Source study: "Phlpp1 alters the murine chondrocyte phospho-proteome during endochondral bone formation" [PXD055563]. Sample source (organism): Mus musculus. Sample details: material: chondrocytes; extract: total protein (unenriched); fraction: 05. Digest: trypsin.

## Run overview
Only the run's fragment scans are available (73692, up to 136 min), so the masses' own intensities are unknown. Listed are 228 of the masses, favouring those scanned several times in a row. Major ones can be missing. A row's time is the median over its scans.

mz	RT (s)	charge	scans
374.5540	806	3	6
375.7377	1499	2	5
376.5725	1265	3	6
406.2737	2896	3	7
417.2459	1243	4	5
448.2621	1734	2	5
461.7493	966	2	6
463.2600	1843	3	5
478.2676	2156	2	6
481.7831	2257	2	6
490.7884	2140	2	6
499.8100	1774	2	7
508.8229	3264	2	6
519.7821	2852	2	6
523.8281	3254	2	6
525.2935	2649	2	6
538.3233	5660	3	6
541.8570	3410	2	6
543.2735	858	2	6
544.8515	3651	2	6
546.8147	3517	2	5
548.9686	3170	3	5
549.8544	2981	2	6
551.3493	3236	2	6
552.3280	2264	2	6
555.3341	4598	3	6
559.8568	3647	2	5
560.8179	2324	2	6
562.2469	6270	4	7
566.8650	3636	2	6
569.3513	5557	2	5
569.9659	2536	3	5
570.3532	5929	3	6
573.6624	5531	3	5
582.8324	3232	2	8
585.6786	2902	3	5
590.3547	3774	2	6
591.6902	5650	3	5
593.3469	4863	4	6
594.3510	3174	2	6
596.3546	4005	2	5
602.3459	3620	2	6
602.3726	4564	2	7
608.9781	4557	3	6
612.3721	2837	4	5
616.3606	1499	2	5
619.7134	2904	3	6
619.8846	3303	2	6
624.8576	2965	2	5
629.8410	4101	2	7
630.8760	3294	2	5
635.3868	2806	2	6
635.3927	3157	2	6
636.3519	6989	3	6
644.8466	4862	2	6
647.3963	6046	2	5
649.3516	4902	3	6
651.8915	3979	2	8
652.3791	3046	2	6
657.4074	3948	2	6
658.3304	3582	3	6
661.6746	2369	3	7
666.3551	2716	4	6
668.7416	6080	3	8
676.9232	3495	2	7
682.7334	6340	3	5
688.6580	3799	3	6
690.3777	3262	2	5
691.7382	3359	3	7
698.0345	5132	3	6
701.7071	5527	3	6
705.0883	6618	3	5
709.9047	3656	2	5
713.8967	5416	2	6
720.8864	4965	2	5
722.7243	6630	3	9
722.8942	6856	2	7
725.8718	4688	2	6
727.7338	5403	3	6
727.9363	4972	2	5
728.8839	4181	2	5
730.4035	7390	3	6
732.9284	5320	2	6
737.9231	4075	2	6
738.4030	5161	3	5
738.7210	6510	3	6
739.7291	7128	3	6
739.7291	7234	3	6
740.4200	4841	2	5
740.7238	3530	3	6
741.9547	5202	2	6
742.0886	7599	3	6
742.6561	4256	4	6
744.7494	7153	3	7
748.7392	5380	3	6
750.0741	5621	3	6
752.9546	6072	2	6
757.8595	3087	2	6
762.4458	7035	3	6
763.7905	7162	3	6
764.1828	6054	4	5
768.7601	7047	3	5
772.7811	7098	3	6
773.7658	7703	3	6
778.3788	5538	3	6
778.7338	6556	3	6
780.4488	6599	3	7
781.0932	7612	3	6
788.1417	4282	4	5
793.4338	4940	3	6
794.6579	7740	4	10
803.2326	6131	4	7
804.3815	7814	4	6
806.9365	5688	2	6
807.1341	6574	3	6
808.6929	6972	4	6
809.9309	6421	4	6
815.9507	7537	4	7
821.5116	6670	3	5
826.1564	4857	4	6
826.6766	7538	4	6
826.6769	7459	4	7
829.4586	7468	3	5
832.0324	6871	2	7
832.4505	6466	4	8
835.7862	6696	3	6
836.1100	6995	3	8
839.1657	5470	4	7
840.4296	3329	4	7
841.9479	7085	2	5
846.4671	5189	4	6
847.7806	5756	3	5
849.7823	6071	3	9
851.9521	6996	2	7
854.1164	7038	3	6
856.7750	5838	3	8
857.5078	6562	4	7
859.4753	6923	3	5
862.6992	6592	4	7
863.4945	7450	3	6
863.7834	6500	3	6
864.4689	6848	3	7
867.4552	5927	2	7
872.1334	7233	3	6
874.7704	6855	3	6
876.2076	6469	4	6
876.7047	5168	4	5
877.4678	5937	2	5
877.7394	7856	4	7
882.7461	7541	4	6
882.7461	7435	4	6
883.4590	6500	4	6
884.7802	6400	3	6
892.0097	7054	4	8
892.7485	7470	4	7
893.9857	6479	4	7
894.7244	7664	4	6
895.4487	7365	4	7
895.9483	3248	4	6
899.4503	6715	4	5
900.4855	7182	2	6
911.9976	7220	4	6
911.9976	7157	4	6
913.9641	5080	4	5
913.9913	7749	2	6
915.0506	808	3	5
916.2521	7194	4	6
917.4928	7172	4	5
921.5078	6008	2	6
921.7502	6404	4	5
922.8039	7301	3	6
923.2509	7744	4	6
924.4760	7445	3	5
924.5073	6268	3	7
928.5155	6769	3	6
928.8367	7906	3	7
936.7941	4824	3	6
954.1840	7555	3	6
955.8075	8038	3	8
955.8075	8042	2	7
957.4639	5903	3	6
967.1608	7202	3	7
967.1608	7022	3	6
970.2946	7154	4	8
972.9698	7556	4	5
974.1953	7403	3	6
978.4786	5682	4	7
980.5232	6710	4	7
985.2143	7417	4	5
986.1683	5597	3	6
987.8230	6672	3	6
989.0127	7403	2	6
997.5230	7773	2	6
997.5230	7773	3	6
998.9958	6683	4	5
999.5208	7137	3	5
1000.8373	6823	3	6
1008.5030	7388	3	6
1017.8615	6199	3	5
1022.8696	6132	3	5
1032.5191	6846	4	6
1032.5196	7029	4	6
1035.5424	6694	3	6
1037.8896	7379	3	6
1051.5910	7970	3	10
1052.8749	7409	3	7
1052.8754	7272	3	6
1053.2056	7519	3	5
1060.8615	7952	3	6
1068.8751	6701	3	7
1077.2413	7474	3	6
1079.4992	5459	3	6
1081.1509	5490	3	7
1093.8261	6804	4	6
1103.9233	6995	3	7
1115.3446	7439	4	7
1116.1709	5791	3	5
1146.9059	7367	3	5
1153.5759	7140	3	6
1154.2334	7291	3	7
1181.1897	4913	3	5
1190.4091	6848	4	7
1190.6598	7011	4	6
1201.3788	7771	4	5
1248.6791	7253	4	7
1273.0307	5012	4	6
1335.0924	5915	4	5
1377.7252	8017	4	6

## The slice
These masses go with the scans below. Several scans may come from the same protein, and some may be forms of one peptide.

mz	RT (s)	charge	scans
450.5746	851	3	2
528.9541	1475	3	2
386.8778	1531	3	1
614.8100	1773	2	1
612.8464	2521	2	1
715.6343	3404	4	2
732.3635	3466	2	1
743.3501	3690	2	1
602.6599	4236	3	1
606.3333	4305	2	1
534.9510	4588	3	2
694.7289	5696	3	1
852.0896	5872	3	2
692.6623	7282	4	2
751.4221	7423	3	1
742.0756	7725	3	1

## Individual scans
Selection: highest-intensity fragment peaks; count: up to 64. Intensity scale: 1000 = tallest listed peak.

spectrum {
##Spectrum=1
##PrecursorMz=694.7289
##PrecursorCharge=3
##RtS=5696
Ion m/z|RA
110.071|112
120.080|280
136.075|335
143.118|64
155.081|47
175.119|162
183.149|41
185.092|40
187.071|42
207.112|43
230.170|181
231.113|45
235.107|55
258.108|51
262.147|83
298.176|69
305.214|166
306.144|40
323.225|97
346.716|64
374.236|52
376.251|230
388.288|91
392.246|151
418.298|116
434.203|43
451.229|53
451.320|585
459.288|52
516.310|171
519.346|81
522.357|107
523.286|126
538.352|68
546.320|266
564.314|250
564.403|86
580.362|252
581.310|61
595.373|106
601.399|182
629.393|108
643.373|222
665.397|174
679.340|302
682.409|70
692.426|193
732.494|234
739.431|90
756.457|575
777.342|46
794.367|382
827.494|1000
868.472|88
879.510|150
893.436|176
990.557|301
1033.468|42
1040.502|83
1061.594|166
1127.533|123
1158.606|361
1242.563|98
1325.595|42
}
Ions assigned: y1 = 451.32 | y2 = 580.36 | y5 = 879.51 | y14+++ = 564.31 | b1 = 392.25 | b3 = 546.32 | b4 = 643.37 | b5 = 756.46 | b6 = 827.49 | b7 = 990.56 | b8 = 1061.59 | int(AGE) = 258.11 | int(AYA) = 306.14 | Imm-Y = 136.08 | tag ion = 305.21
Peptide candidates:
* (tmtpro)-SPGPLAYAAAGELEK(tmtpro), high

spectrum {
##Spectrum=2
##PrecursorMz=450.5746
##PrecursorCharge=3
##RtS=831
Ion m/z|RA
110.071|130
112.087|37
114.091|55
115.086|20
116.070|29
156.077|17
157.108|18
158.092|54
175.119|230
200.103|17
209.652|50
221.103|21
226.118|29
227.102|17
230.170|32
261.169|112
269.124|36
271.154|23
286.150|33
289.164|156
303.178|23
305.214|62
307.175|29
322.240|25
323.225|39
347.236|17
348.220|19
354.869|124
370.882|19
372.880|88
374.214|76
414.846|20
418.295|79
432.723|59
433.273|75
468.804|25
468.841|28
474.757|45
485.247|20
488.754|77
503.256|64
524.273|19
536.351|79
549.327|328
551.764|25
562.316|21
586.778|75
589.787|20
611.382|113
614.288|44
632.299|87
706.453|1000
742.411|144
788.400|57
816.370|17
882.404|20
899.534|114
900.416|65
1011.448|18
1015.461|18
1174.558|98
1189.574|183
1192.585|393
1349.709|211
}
Ions assigned: y1 = 175.12 | y2 = 303.18 | y3 = 374.21 | y4 = 503.26 | y5 = 632.30 | y6 = 788.40 | b1 = 433.27 | b2 = 562.32 | b5++ = 488.75 | b6++ = 524.27 | y1-H2O = 157.11 | y1-NH3 = 158.09 | y2-NH3 = 286.15 | y4-H2O = 485.25 | y5-H2O = 614.29 | y7-NH3 = 900.42 | precursor = 1349.71 | Imm-R-NH3 = 112.09 | tag ion = 305.21
Peptide candidates:
* (tmtpro)-QEREEAQR, high

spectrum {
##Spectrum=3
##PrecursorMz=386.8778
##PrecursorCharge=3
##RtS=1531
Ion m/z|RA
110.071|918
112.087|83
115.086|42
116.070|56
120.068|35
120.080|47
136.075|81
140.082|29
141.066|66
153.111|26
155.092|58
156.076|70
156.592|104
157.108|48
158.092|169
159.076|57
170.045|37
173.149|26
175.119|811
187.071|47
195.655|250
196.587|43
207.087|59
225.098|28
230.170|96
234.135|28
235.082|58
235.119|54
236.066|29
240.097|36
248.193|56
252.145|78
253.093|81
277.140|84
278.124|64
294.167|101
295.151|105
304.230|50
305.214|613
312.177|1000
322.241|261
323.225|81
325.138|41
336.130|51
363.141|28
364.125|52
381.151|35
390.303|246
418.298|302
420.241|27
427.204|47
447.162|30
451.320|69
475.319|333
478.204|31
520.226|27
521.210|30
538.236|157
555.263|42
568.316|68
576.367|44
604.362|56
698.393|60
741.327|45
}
Ions assigned: y1 = 175.12 | y2 = 312.18 | y2++ = 156.59 | y3 = 427.20 | y4 = 555.26 | y6 = 741.33 | b1 = 418.30 | b2 = 475.32 | b3 = 604.36 | y1-H2O = 157.11 | y1-NH3 = 158.09 | y2-H2O = 294.17 | y2-NH3 = 295.15 | y4-NH3 = 538.24 | a1 = 390.30 | a3 = 576.37 | int(GE-CO) = 159.08 | int(GE) = 187.07 | int(DH-CO) = 225.10 | int(DH) = 253.09 | int(QDH) = 381.15 | Imm-H = 110.07 | Imm-R-NH3 = 112.09 | tag ion = 305.21
Peptide candidates:
* (tmtpro)-IGEQDHR, high

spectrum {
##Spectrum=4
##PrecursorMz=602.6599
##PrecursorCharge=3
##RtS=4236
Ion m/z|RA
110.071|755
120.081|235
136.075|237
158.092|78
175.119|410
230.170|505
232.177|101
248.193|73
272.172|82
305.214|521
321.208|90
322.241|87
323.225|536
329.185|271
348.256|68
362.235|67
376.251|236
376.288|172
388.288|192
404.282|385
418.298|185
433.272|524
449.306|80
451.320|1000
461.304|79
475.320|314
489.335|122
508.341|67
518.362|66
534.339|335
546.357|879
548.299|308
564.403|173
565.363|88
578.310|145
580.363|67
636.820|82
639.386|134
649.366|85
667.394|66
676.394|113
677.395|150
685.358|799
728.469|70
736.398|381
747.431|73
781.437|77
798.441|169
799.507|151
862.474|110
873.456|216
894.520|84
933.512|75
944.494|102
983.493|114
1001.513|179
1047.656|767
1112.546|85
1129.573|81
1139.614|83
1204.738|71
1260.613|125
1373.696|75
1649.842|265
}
Ions assigned: y1 = 175.12 | y4 = 534.34 | y5 = 649.37 | y6 = 736.40 | y7 = 873.46 | y8 = 944.49 | y9 = 1001.51 | y10 = 1129.57 | y11 = 1260.61 | y12 = 1373.70 | b1 = 433.27 | b2 = 546.36 | b3 = 677.40 | b5 = 862.47 | b6 = 933.51 | b9++ = 636.82 | y1-NH3 = 158.09 | y10-NH3 = 1112.55 | a2 = 518.36 | Imm-H = 110.07 | Imm-F = 120.08 | tag ion = 305.21
Peptide candidates:
* (tmtpro)-QIMQGAHSDFIVR, high

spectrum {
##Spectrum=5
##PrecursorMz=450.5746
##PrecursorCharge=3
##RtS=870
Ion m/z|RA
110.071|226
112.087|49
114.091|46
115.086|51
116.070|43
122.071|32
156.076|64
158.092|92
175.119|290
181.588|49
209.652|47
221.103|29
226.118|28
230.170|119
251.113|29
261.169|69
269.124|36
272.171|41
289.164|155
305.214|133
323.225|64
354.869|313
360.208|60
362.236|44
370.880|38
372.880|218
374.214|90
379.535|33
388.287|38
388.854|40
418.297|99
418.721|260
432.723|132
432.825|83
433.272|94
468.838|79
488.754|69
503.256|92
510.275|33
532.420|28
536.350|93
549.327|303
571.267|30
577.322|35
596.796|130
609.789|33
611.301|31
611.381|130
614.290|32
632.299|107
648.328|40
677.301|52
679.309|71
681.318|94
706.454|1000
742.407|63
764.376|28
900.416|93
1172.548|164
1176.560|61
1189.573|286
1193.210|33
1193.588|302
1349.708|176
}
The same precursor as scan 2. The peaks in common include scan 2's b1, b5++, y1, y3, y4 and y5.
Ions assigned: y1 = 175.12 | y3 = 374.21 | y4 = 503.26 | y5 = 632.30 | b1 = 433.27 | b5++ = 488.75 | y1-NH3 = 158.09 | y5-H2O = 614.29 | y7-NH3 = 900.42 | precursor = 1349.71 | Imm-R-NH3 = 112.09 | tag ion = 305.21
Peptide candidates:
* (tmtpro)-QEREEAQR, fairly high

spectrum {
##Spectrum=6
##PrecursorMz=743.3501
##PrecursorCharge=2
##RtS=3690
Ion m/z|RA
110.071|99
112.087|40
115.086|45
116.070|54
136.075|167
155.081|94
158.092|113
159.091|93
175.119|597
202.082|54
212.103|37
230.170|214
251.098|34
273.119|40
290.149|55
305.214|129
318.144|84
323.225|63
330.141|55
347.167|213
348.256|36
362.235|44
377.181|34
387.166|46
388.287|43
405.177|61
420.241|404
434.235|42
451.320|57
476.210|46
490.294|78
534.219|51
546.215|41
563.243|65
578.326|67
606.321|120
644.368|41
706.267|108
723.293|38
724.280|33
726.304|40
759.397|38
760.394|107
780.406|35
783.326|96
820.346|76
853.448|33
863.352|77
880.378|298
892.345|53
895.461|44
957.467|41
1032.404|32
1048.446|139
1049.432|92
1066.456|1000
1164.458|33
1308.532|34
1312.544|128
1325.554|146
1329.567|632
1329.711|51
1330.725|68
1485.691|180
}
Ions assigned: y1 = 175.12 | y2 = 290.15 | y3 = 347.17 | y4 = 476.21 | y5 = 563.24 | y6 = 726.30 | y7 = 783.33 | y8 = 880.38 | y9 = 1066.46 | b1 = 420.24 | b2 = 606.32 | b4 = 760.39 | y1-NH3 = 158.09 | y2-NH3 = 273.12 | y3-NH3 = 330.14 | y5-NH3 = 546.22 | y8-NH3 = 863.35 | y9-H2O = 1048.45 | y9-NH3 = 1049.43 | a2 = 578.33 | precursor = 1485.69 | int(PG) = 155.08 | int(PGY) = 318.14 | int(PGYS) = 405.18 | int(PGYSE) = 534.22 | Imm-R-NH3 = 112.09 | Imm-Y = 136.08 | Imm-W = 159.09 | tag ion = 305.21
Peptide candidates:
* (tmtpro)-DWPGYSEGDR, high

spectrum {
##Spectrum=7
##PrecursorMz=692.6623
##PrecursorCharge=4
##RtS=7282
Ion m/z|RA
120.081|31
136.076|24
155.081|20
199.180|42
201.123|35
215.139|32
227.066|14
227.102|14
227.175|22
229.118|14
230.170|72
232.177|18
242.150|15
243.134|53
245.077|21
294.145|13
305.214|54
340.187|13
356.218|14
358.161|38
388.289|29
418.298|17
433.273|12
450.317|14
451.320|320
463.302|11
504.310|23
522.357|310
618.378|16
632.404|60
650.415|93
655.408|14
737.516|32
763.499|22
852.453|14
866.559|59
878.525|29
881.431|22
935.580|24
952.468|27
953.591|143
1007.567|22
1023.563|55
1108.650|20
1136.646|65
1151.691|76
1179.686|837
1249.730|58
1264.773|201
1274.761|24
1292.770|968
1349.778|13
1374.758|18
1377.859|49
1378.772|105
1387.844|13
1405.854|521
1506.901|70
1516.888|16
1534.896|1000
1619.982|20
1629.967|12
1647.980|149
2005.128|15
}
Ions assigned: y1 = 451.32 | y2 = 522.36 | y3 = 650.42 | y4 = 763.50 | y5 = 878.53 | y6 = 1007.57 | b1 = 737.52 | b2 = 866.56 | b3 = 953.59 | b5 = 1179.69 | b6 = 1292.77 | b7 = 1405.85 | b8 = 1534.90 | b9 = 1647.98 | b12 = 2005.13 | y3-H2O = 632.40 | b3-H2O = 935.58 | b6-H2O = 1274.76 | b7-H2O = 1387.84 | b8-H2O = 1516.89 | b9-H2O = 1629.97 | a5 = 1151.69 | a6 = 1264.77 | a7 = 1377.86 | a8 = 1506.90 | a9 = 1619.98 | int(LL-CO) = 199.18 | int(DL-CO) = 201.12 | int(EL-CO) = 215.14 | int(ED-H2O) = 227.07 | int(PE) = 227.10 | int(LL) = 227.18 | int(DL) = 229.12 | int(LQ) = 242.15 | int(EL) = 243.13 | int(ED) = 245.08 | int(PEL) = 340.19 | int(ELL) = 356.22 | int(IED) = 358.16 | tag ion = 305.21
Peptide candidates:
* (tmtpro)-K(tmtpro)ESPELLELIEDLQAK(tmtpro), high

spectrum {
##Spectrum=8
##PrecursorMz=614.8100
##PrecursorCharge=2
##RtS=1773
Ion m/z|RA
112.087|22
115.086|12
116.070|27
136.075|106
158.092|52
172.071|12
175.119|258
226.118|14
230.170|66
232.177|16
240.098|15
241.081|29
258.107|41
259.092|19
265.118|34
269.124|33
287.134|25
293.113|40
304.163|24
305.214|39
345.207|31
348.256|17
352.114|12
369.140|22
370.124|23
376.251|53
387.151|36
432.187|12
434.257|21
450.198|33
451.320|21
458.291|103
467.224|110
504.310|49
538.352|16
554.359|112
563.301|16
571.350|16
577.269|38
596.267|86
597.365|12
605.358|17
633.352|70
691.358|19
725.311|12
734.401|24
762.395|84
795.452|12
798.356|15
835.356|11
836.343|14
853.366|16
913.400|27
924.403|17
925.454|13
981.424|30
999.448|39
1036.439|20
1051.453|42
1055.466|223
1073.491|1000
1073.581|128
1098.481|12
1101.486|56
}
Ions assigned: y1 = 175.12 | y2 = 304.16 | y3 = 467.22 | y4 = 596.27 | y5 = 725.31 | y6 = 853.37 | b1 = 376.25 | b2 = 504.31 | b3 = 633.35 | b4 = 762.40 | b5 = 925.45 | y1-NH3 = 158.09 | y2-NH3 = 287.13 | y3-NH3 = 450.20 | y6-H2O = 835.36 | y6-NH3 = 836.34 | a1 = 348.26 | a3 = 605.36 | a4 = 734.40 | int(QEE-H2O) = 369.14 | int(QEE) = 387.15 | Imm-R-NH3 = 112.09 | Imm-Y = 136.08 | tag ion = 305.21
Peptide candidates:
* (tmtpro)-AQEEYER, high

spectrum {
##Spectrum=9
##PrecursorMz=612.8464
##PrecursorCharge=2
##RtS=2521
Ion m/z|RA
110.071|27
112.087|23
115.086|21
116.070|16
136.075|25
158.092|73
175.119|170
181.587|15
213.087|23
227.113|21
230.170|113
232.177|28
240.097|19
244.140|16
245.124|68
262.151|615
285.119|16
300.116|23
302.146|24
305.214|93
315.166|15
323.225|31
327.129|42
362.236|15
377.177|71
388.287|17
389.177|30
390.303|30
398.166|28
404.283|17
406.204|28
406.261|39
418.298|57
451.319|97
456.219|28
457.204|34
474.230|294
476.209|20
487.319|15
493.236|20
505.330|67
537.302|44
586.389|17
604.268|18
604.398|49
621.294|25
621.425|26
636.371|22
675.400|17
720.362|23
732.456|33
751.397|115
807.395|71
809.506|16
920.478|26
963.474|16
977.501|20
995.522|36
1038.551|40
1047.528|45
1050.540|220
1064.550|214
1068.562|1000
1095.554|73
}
Ions assigned: y1 = 175.12 | y2 = 262.15 | y4 = 406.20 | y5 = 493.24 | y6 = 621.29 | y7 = 720.36 | y8 = 807.40 | b1 = 418.30 | b2 = 505.33 | b3 = 604.40 | b4 = 732.46 | y1-NH3 = 158.09 | y2-H2O = 244.14 | y2-NH3 = 245.12 | y3-NH3 = 302.15 | y4-NH3 = 389.18 | y5-NH3 = 476.21 | y6-NH3 = 604.27 | b2-H2O = 487.32 | b3-H2O = 586.39 | a1 = 390.30 | int(SVQ) = 315.17 | Imm-R-NH3 = 112.09 | tag ion = 305.21
Peptide candidates:
* (tmtpro)-LSVQSSGSR, high

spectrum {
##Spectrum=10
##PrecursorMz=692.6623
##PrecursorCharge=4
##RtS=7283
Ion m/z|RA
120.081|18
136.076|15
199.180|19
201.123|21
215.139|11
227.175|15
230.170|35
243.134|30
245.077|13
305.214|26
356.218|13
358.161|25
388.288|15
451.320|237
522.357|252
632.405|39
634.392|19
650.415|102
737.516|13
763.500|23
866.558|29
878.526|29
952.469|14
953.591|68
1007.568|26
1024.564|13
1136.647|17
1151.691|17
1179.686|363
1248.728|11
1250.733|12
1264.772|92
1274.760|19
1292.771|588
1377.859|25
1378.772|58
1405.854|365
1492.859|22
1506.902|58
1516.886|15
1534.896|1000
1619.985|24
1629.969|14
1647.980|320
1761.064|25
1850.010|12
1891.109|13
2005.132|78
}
Same precursor as scan 7 and at about the same time. Recurring here: that scan's b9, b12, y1, y2, y3, y4, y5 and y6.
Ions assigned: y1 = 451.32 | y2 = 522.36 | y3 = 650.42 | y4 = 763.50 | y5 = 878.53 | y6 = 1007.57 | b1 = 737.52 | b2 = 866.56 | b3 = 953.59 | b5 = 1179.69 | b6 = 1292.77 | b7 = 1405.85 | b8 = 1534.90 | b9 = 1647.98 | b10 = 1761.06 | b12 = 2005.13 | y3-H2O = 632.41 | b6-H2O = 1274.76 | b8-H2O = 1516.89 | b9-H2O = 1629.97 | a5 = 1151.69 | a6 = 1264.77 | a7 = 1377.86 | a8 = 1506.90 | a9 = 1619.99 | int(LL-CO) = 199.18 | int(EL-CO) = 215.14 | int(LL) = 227.18 | int(EL) = 243.13 | int(ED) = 245.08 | int(ELL) = 356.22 | int(IED) = 358.16 | tag ion = 305.21
Peptide candidates:
* (tmtpro)-K(tmtpro)ESPELLELIEDLQAK(tmtpro), high

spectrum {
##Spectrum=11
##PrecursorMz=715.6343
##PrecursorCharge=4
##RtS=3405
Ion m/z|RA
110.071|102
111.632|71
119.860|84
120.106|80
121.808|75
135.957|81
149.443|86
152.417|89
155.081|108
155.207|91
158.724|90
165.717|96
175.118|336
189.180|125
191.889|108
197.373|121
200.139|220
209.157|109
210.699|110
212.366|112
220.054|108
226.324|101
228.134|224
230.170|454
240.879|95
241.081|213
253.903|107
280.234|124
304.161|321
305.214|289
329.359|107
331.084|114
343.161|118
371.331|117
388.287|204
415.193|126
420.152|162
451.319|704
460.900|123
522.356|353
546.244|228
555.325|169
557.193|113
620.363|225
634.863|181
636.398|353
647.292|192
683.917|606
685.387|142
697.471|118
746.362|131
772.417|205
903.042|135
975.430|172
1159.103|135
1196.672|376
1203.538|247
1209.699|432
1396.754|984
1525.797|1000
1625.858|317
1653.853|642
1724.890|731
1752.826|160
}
Ions assigned: y1 = 451.32 | y2 = 522.36 | y3 = 636.40 | b4++ = 555.33 | b5 = 1196.67 | b7 = 1396.75 | b8 = 1525.80 | b9 = 1653.85 | b10 = 1724.89 | a9 = 1625.86 | tag ion = 305.21
Peptide candidates:
* (tmtpro)-K(tmtpro)EENSAEEQALEEQNAK(tmtpro), high

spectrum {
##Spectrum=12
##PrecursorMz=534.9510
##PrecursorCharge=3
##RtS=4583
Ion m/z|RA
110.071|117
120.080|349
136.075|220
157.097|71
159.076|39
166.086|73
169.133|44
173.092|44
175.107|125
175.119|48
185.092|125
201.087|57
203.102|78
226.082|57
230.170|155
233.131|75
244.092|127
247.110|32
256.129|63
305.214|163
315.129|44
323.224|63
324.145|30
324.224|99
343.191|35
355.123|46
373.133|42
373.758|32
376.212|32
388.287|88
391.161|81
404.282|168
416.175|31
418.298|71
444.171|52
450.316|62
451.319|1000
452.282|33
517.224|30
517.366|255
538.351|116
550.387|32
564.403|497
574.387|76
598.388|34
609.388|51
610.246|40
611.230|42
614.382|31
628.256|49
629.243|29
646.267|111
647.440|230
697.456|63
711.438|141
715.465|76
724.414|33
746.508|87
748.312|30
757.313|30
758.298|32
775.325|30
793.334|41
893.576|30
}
Ions assigned: y1 = 451.32 | y2 = 564.40 | y3 = 711.44 | b2 = 203.10 | b5 = 517.22 | b6 = 646.27 | b7 = 793.33 | y3-CH4SO = 647.44 | y4-CH4SO = 746.51 | y5-CH4SO = 893.58 | b2-H2O = 185.09 | b3-H2O = 256.13 | b6-H2O = 628.26 | b6-NH3 = 629.24 | b7-H2O = 775.33 | a2 = 175.11 | int(TA) = 173.09 | int(AE) = 201.09 | int(EN-H2O) = 226.08 | int(EN) = 244.09 | int(VM(ox)) = 247.11 | int(AEN) = 315.13 | int(ENE-H2O) = 355.12 | int(ENE) = 373.13 | int(NEF) = 391.16 | int(TAEN) = 416.18 | int(AENE) = 444.17 | Imm-F = 120.08 | tag ion = 305.21
Peptide candidates:
* TTAENEFVM(ox)LK(tmtpro), high

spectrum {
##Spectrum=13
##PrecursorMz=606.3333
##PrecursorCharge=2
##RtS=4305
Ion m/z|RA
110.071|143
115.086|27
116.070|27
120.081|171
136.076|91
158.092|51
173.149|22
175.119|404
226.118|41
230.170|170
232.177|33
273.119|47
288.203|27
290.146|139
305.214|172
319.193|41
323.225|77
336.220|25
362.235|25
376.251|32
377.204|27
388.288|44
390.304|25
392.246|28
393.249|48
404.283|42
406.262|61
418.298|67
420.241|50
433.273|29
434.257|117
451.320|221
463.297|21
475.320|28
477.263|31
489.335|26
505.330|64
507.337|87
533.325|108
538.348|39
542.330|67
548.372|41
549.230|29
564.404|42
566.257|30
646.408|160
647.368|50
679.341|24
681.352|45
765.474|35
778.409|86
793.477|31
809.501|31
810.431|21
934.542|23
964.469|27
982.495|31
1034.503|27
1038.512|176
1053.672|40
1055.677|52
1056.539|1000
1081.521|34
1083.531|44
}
Ions assigned: y1 = 175.12 | y2 = 290.15 | y4 = 566.26 | y5 = 679.34 | y6 = 778.41 | b1 = 434.26 | b2 = 533.33 | b3 = 646.41 | b4 = 793.48 | y1-NH3 = 158.09 | y2-NH3 = 273.12 | y4-NH3 = 549.23 | a1 = 406.26 | a2 = 505.33 | Imm-F = 120.08 | tag ion = 305.21
Peptide candidates:
* (tmtpro)-EVLFEDR, high

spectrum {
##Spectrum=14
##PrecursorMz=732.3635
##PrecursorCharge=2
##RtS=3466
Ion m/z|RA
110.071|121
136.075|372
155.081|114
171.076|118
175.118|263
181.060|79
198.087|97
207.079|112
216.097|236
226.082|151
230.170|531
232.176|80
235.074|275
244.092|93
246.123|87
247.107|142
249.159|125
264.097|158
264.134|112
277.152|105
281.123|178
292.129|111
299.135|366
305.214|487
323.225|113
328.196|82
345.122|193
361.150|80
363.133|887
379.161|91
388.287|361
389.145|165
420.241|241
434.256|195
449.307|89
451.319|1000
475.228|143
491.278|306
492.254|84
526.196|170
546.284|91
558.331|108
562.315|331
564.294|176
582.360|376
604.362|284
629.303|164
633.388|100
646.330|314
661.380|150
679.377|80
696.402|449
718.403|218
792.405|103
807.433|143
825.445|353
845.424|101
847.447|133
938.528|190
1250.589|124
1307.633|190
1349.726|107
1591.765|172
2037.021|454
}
Ions assigned: y1 = 451.32 | y2 = 582.36 | y3 = 696.40 | y4 = 825.45 | y5 = 938.53 | b2 = 235.07 | b3 = 363.13 | b4 = 526.20 | y3-NH3 = 679.38 | y4-H2O = 807.43 | b2-CH4SO = 171.08 | b3-CH4SO = 299.14 | b3-H2O = 345.12 | a2 = 207.08 | int(SQY-H2O) = 361.15 | int(SQY) = 379.16 | Imm-Y = 136.08 | tag ion = 305.21
Peptide candidates:
* M(ox)SQYLENMK(tmtpro), high

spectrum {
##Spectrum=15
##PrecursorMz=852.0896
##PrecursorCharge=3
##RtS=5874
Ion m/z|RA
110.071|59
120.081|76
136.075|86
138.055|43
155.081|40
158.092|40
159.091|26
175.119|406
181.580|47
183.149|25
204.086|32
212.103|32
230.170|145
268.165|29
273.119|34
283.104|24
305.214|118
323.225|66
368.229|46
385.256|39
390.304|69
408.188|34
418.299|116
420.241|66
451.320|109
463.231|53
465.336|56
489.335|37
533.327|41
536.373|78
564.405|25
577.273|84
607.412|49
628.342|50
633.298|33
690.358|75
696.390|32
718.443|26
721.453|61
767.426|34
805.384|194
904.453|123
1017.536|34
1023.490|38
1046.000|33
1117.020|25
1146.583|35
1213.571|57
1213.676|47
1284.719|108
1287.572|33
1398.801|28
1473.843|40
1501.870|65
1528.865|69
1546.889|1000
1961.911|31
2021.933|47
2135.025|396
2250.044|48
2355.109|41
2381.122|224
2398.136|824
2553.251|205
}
Ions assigned: -
Peptide candidates: not identified

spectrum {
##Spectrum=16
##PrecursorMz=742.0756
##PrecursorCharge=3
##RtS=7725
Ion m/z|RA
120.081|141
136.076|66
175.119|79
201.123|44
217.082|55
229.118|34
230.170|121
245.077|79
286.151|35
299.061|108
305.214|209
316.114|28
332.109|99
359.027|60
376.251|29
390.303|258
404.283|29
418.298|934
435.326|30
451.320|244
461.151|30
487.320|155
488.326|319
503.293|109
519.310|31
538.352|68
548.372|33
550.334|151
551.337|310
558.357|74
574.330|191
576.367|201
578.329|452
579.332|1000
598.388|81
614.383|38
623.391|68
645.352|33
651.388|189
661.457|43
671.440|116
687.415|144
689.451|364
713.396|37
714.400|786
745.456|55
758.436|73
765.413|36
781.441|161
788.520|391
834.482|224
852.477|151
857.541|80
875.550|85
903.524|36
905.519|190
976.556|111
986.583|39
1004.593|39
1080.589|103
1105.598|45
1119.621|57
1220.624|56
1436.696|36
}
Ions assigned: y1 = 175.12 | y4 = 503.29 | y5 = 574.33 | y6 = 687.42 | y7 = 834.48 | y8 = 905.52 | y9 = 976.56 | y10 = 1105.60 | y11 = 1220.62 | y13 = 1436.70 | b1 = 418.30 | b3 = 576.37 | b4 = 689.45 | b5 = 788.52 | b6 = 875.55 | b7 = 1004.59 | b8 = 1119.62 | y2-NH3 = 286.15 | b3-H2O = 558.36 | b4-H2O = 671.44 | b6-H2O = 857.54 | b7-H2O = 986.58 | a1 = 390.30 | a3 = 548.37 | a4 = 661.46 | int(SL) = 201.12 | int(SE) = 217.08 | int(ED) = 245.08 | int(DEA) = 316.11 | int(SED) = 332.11 | int(SEDE) = 461.15 | Imm-F = 120.08 | tag ion = 305.21
Peptide candidates:
* (tmtpro)-IASLVSEDEAAFLASLQR, high

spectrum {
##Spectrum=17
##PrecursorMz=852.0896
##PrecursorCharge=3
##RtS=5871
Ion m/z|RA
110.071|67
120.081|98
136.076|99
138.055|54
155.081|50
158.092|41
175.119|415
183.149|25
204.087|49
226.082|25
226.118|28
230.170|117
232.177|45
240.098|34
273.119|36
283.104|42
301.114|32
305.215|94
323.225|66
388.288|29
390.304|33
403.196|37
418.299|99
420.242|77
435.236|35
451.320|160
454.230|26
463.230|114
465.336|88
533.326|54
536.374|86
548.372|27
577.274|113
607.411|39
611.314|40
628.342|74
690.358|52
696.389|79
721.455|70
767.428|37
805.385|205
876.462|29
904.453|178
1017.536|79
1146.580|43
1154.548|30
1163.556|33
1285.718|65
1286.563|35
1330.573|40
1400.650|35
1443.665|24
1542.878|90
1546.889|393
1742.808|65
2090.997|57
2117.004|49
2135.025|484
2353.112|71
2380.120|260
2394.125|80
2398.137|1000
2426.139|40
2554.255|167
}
Ions assigned: y1 = 175.12 | y20 = 2135.03 | b1 = 420.24 | b2 = 533.33 | b3 = 696.39 | b4 = 767.43 | y1-NH3 = 158.09 | y13-NH3 = 1330.57 | y14-NH3 = 1443.67 | y20-H2O = 2117.00 | precursor = 2554.26 | Imm-Y = 136.08 | tag ion = 305.22
Peptide candidates:
* (tmtpro)-DLYANNVLSGGTTMYPGIADR, carrying a sodium ion in place of a proton (+21.982 Da) at an undetermined site, very low

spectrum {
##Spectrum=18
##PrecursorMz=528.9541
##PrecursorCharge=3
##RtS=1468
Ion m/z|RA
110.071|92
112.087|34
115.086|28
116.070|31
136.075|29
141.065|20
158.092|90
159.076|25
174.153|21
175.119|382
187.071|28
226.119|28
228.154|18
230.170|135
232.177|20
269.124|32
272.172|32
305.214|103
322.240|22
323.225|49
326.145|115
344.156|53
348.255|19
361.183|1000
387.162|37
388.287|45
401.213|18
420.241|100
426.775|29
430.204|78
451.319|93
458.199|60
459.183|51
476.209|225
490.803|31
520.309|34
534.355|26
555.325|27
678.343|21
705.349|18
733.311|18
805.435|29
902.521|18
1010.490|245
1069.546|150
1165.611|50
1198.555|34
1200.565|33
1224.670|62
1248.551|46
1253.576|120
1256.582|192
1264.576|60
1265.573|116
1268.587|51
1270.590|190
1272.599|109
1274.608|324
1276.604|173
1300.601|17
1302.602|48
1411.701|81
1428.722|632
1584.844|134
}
Ions assigned: y1 = 175.12 | y3 = 361.18 | y4 = 476.21 | y6 = 733.31 | y7 = 1165.61 | b1 = 420.24 | b2++ = 426.78 | b3++ = 490.80 | b4++ = 555.33 | b5 = 1224.67 | y1-NH3 = 158.09 | y3-NH3 = 344.16 | y4-H2O = 458.20 | y4-NH3 = 459.18 | precursor = 1584.84 | int(K(tmtpro)QEN(deam)) = 805.44 | Imm-R-NH3 = 112.09 | tag ion = 305.21
Peptide candidates:
* (tmtpro)-DK(tmtpro)QEN(deam)GER, high

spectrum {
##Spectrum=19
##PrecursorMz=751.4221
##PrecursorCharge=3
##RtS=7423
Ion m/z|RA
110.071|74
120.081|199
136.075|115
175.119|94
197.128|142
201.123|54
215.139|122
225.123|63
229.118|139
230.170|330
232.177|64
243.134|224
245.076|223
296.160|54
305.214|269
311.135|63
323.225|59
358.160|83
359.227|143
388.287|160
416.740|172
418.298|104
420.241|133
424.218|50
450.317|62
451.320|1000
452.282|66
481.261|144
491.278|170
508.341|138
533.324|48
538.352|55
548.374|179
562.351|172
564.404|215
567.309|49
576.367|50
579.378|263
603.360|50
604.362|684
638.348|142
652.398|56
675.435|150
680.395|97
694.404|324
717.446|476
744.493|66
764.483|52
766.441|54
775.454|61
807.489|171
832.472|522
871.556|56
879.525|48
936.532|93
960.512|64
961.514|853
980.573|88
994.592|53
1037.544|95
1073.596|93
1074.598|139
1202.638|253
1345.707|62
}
Ions assigned: y1 = 451.32 | y2 = 579.38 | y3 = 694.40 | y4 = 807.49 | y5 = 936.53 | b1 = 420.24 | b2 = 491.28 | b3 = 604.36 | b4 = 717.45 | b5 = 832.47 | b6 = 961.51 | b7 = 1074.60 | y2-NH3 = 562.35 | a3 = 576.37 | int(ID-CO) = 201.12 | int(EL-CO) = 215.14 | int(EL-H2O) = 225.12 | int(ID) = 229.12 | int(EL) = 243.13 | int(DE) = 245.08 | int(IDE) = 358.16 | tag ion = 305.21
Peptide candidates:
* (tmtpro)-DALIDELELELDQK(tmtpro), high

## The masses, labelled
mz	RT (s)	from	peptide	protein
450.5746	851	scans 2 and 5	(tmtpro)-QEREEAQR	Ccdc59
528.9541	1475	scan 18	(tmtpro)-DK(tmtpro)QEN(deam)GER	Rsbn1
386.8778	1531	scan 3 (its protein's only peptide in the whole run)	(tmtpro)-IGEQDHR	Bnip2 (rests on one peptide)
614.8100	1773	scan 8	(tmtpro)-AQEEYER	Ccdc59 (or a close relative)
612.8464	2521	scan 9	(tmtpro)-LSVQSSGSR	Exoc1
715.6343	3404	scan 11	(tmtpro)-K(tmtpro)EENSAEEQALEEQNAK(tmtpro)	Utp3
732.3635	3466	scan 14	M(ox)SQYLENMK(tmtpro)	Cyb5r3
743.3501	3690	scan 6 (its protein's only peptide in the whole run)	(tmtpro)-DWPGYSEGDR	Ell (rests on one peptide)
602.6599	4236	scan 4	(tmtpro)-QIMQGAHSDFIVR	Prkg1 (or a close relative)
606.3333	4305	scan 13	(tmtpro)-EVLFEDR	Rsbn1
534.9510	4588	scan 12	TTAENEFVM(ox)LK(tmtpro)	Krt5 (or a close relative), a contaminant
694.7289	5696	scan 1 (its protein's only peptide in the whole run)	(tmtpro)-SPGPLAYAAAGELEK(tmtpro)	Lgr6 (rests on one peptide)
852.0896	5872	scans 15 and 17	(tmtpro)-DLYANNVLSGGTTMYPGIADR, carrying a sodium ion in place of a proton (+21.982 Da) at an undetermined site (only a guess)	Acta2 (or a close relative), if the peptide is right
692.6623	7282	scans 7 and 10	(tmtpro)-K(tmtpro)ESPELLELIEDLQAK(tmtpro)	Utp3
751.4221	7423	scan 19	(tmtpro)-DALIDELELELDQK(tmtpro)	Prkg1
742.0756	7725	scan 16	(tmtpro)-IASLVSEDEAAFLASLQR	Aars2

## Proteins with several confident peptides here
- Scans 2, 5 and 8: 2 peptides of Thyroid transcription factor 1-associated protein 26 (Ccdc59, Q8R2N0). These scans cover residues 171-177 and 194-201 of its 240 residues. 1 of the peptides could also come from a close relative.
- Scans 4 and 19: 2 peptides of Isoform Beta of cGMP-dependent protein kinase 1 (Prkg1, P0C605-2). These scans cover residues 22-35 and 426-438 of its 686 residues. 1 of the peptides could also come from a close relative.
- Scans 7, 10 and 11: 2 peptides of Something about silencing protein 10 (Utp3, Q9JI13). These scans cover residues 217-232 and 382-398 of its 469 residues.
- Scans 13 and 18: 2 peptides of Lysine-specific demethylase 9 (Rsbn1, Q80T69). These scans cover residues 215-222 and 572-578 of its 795 residues.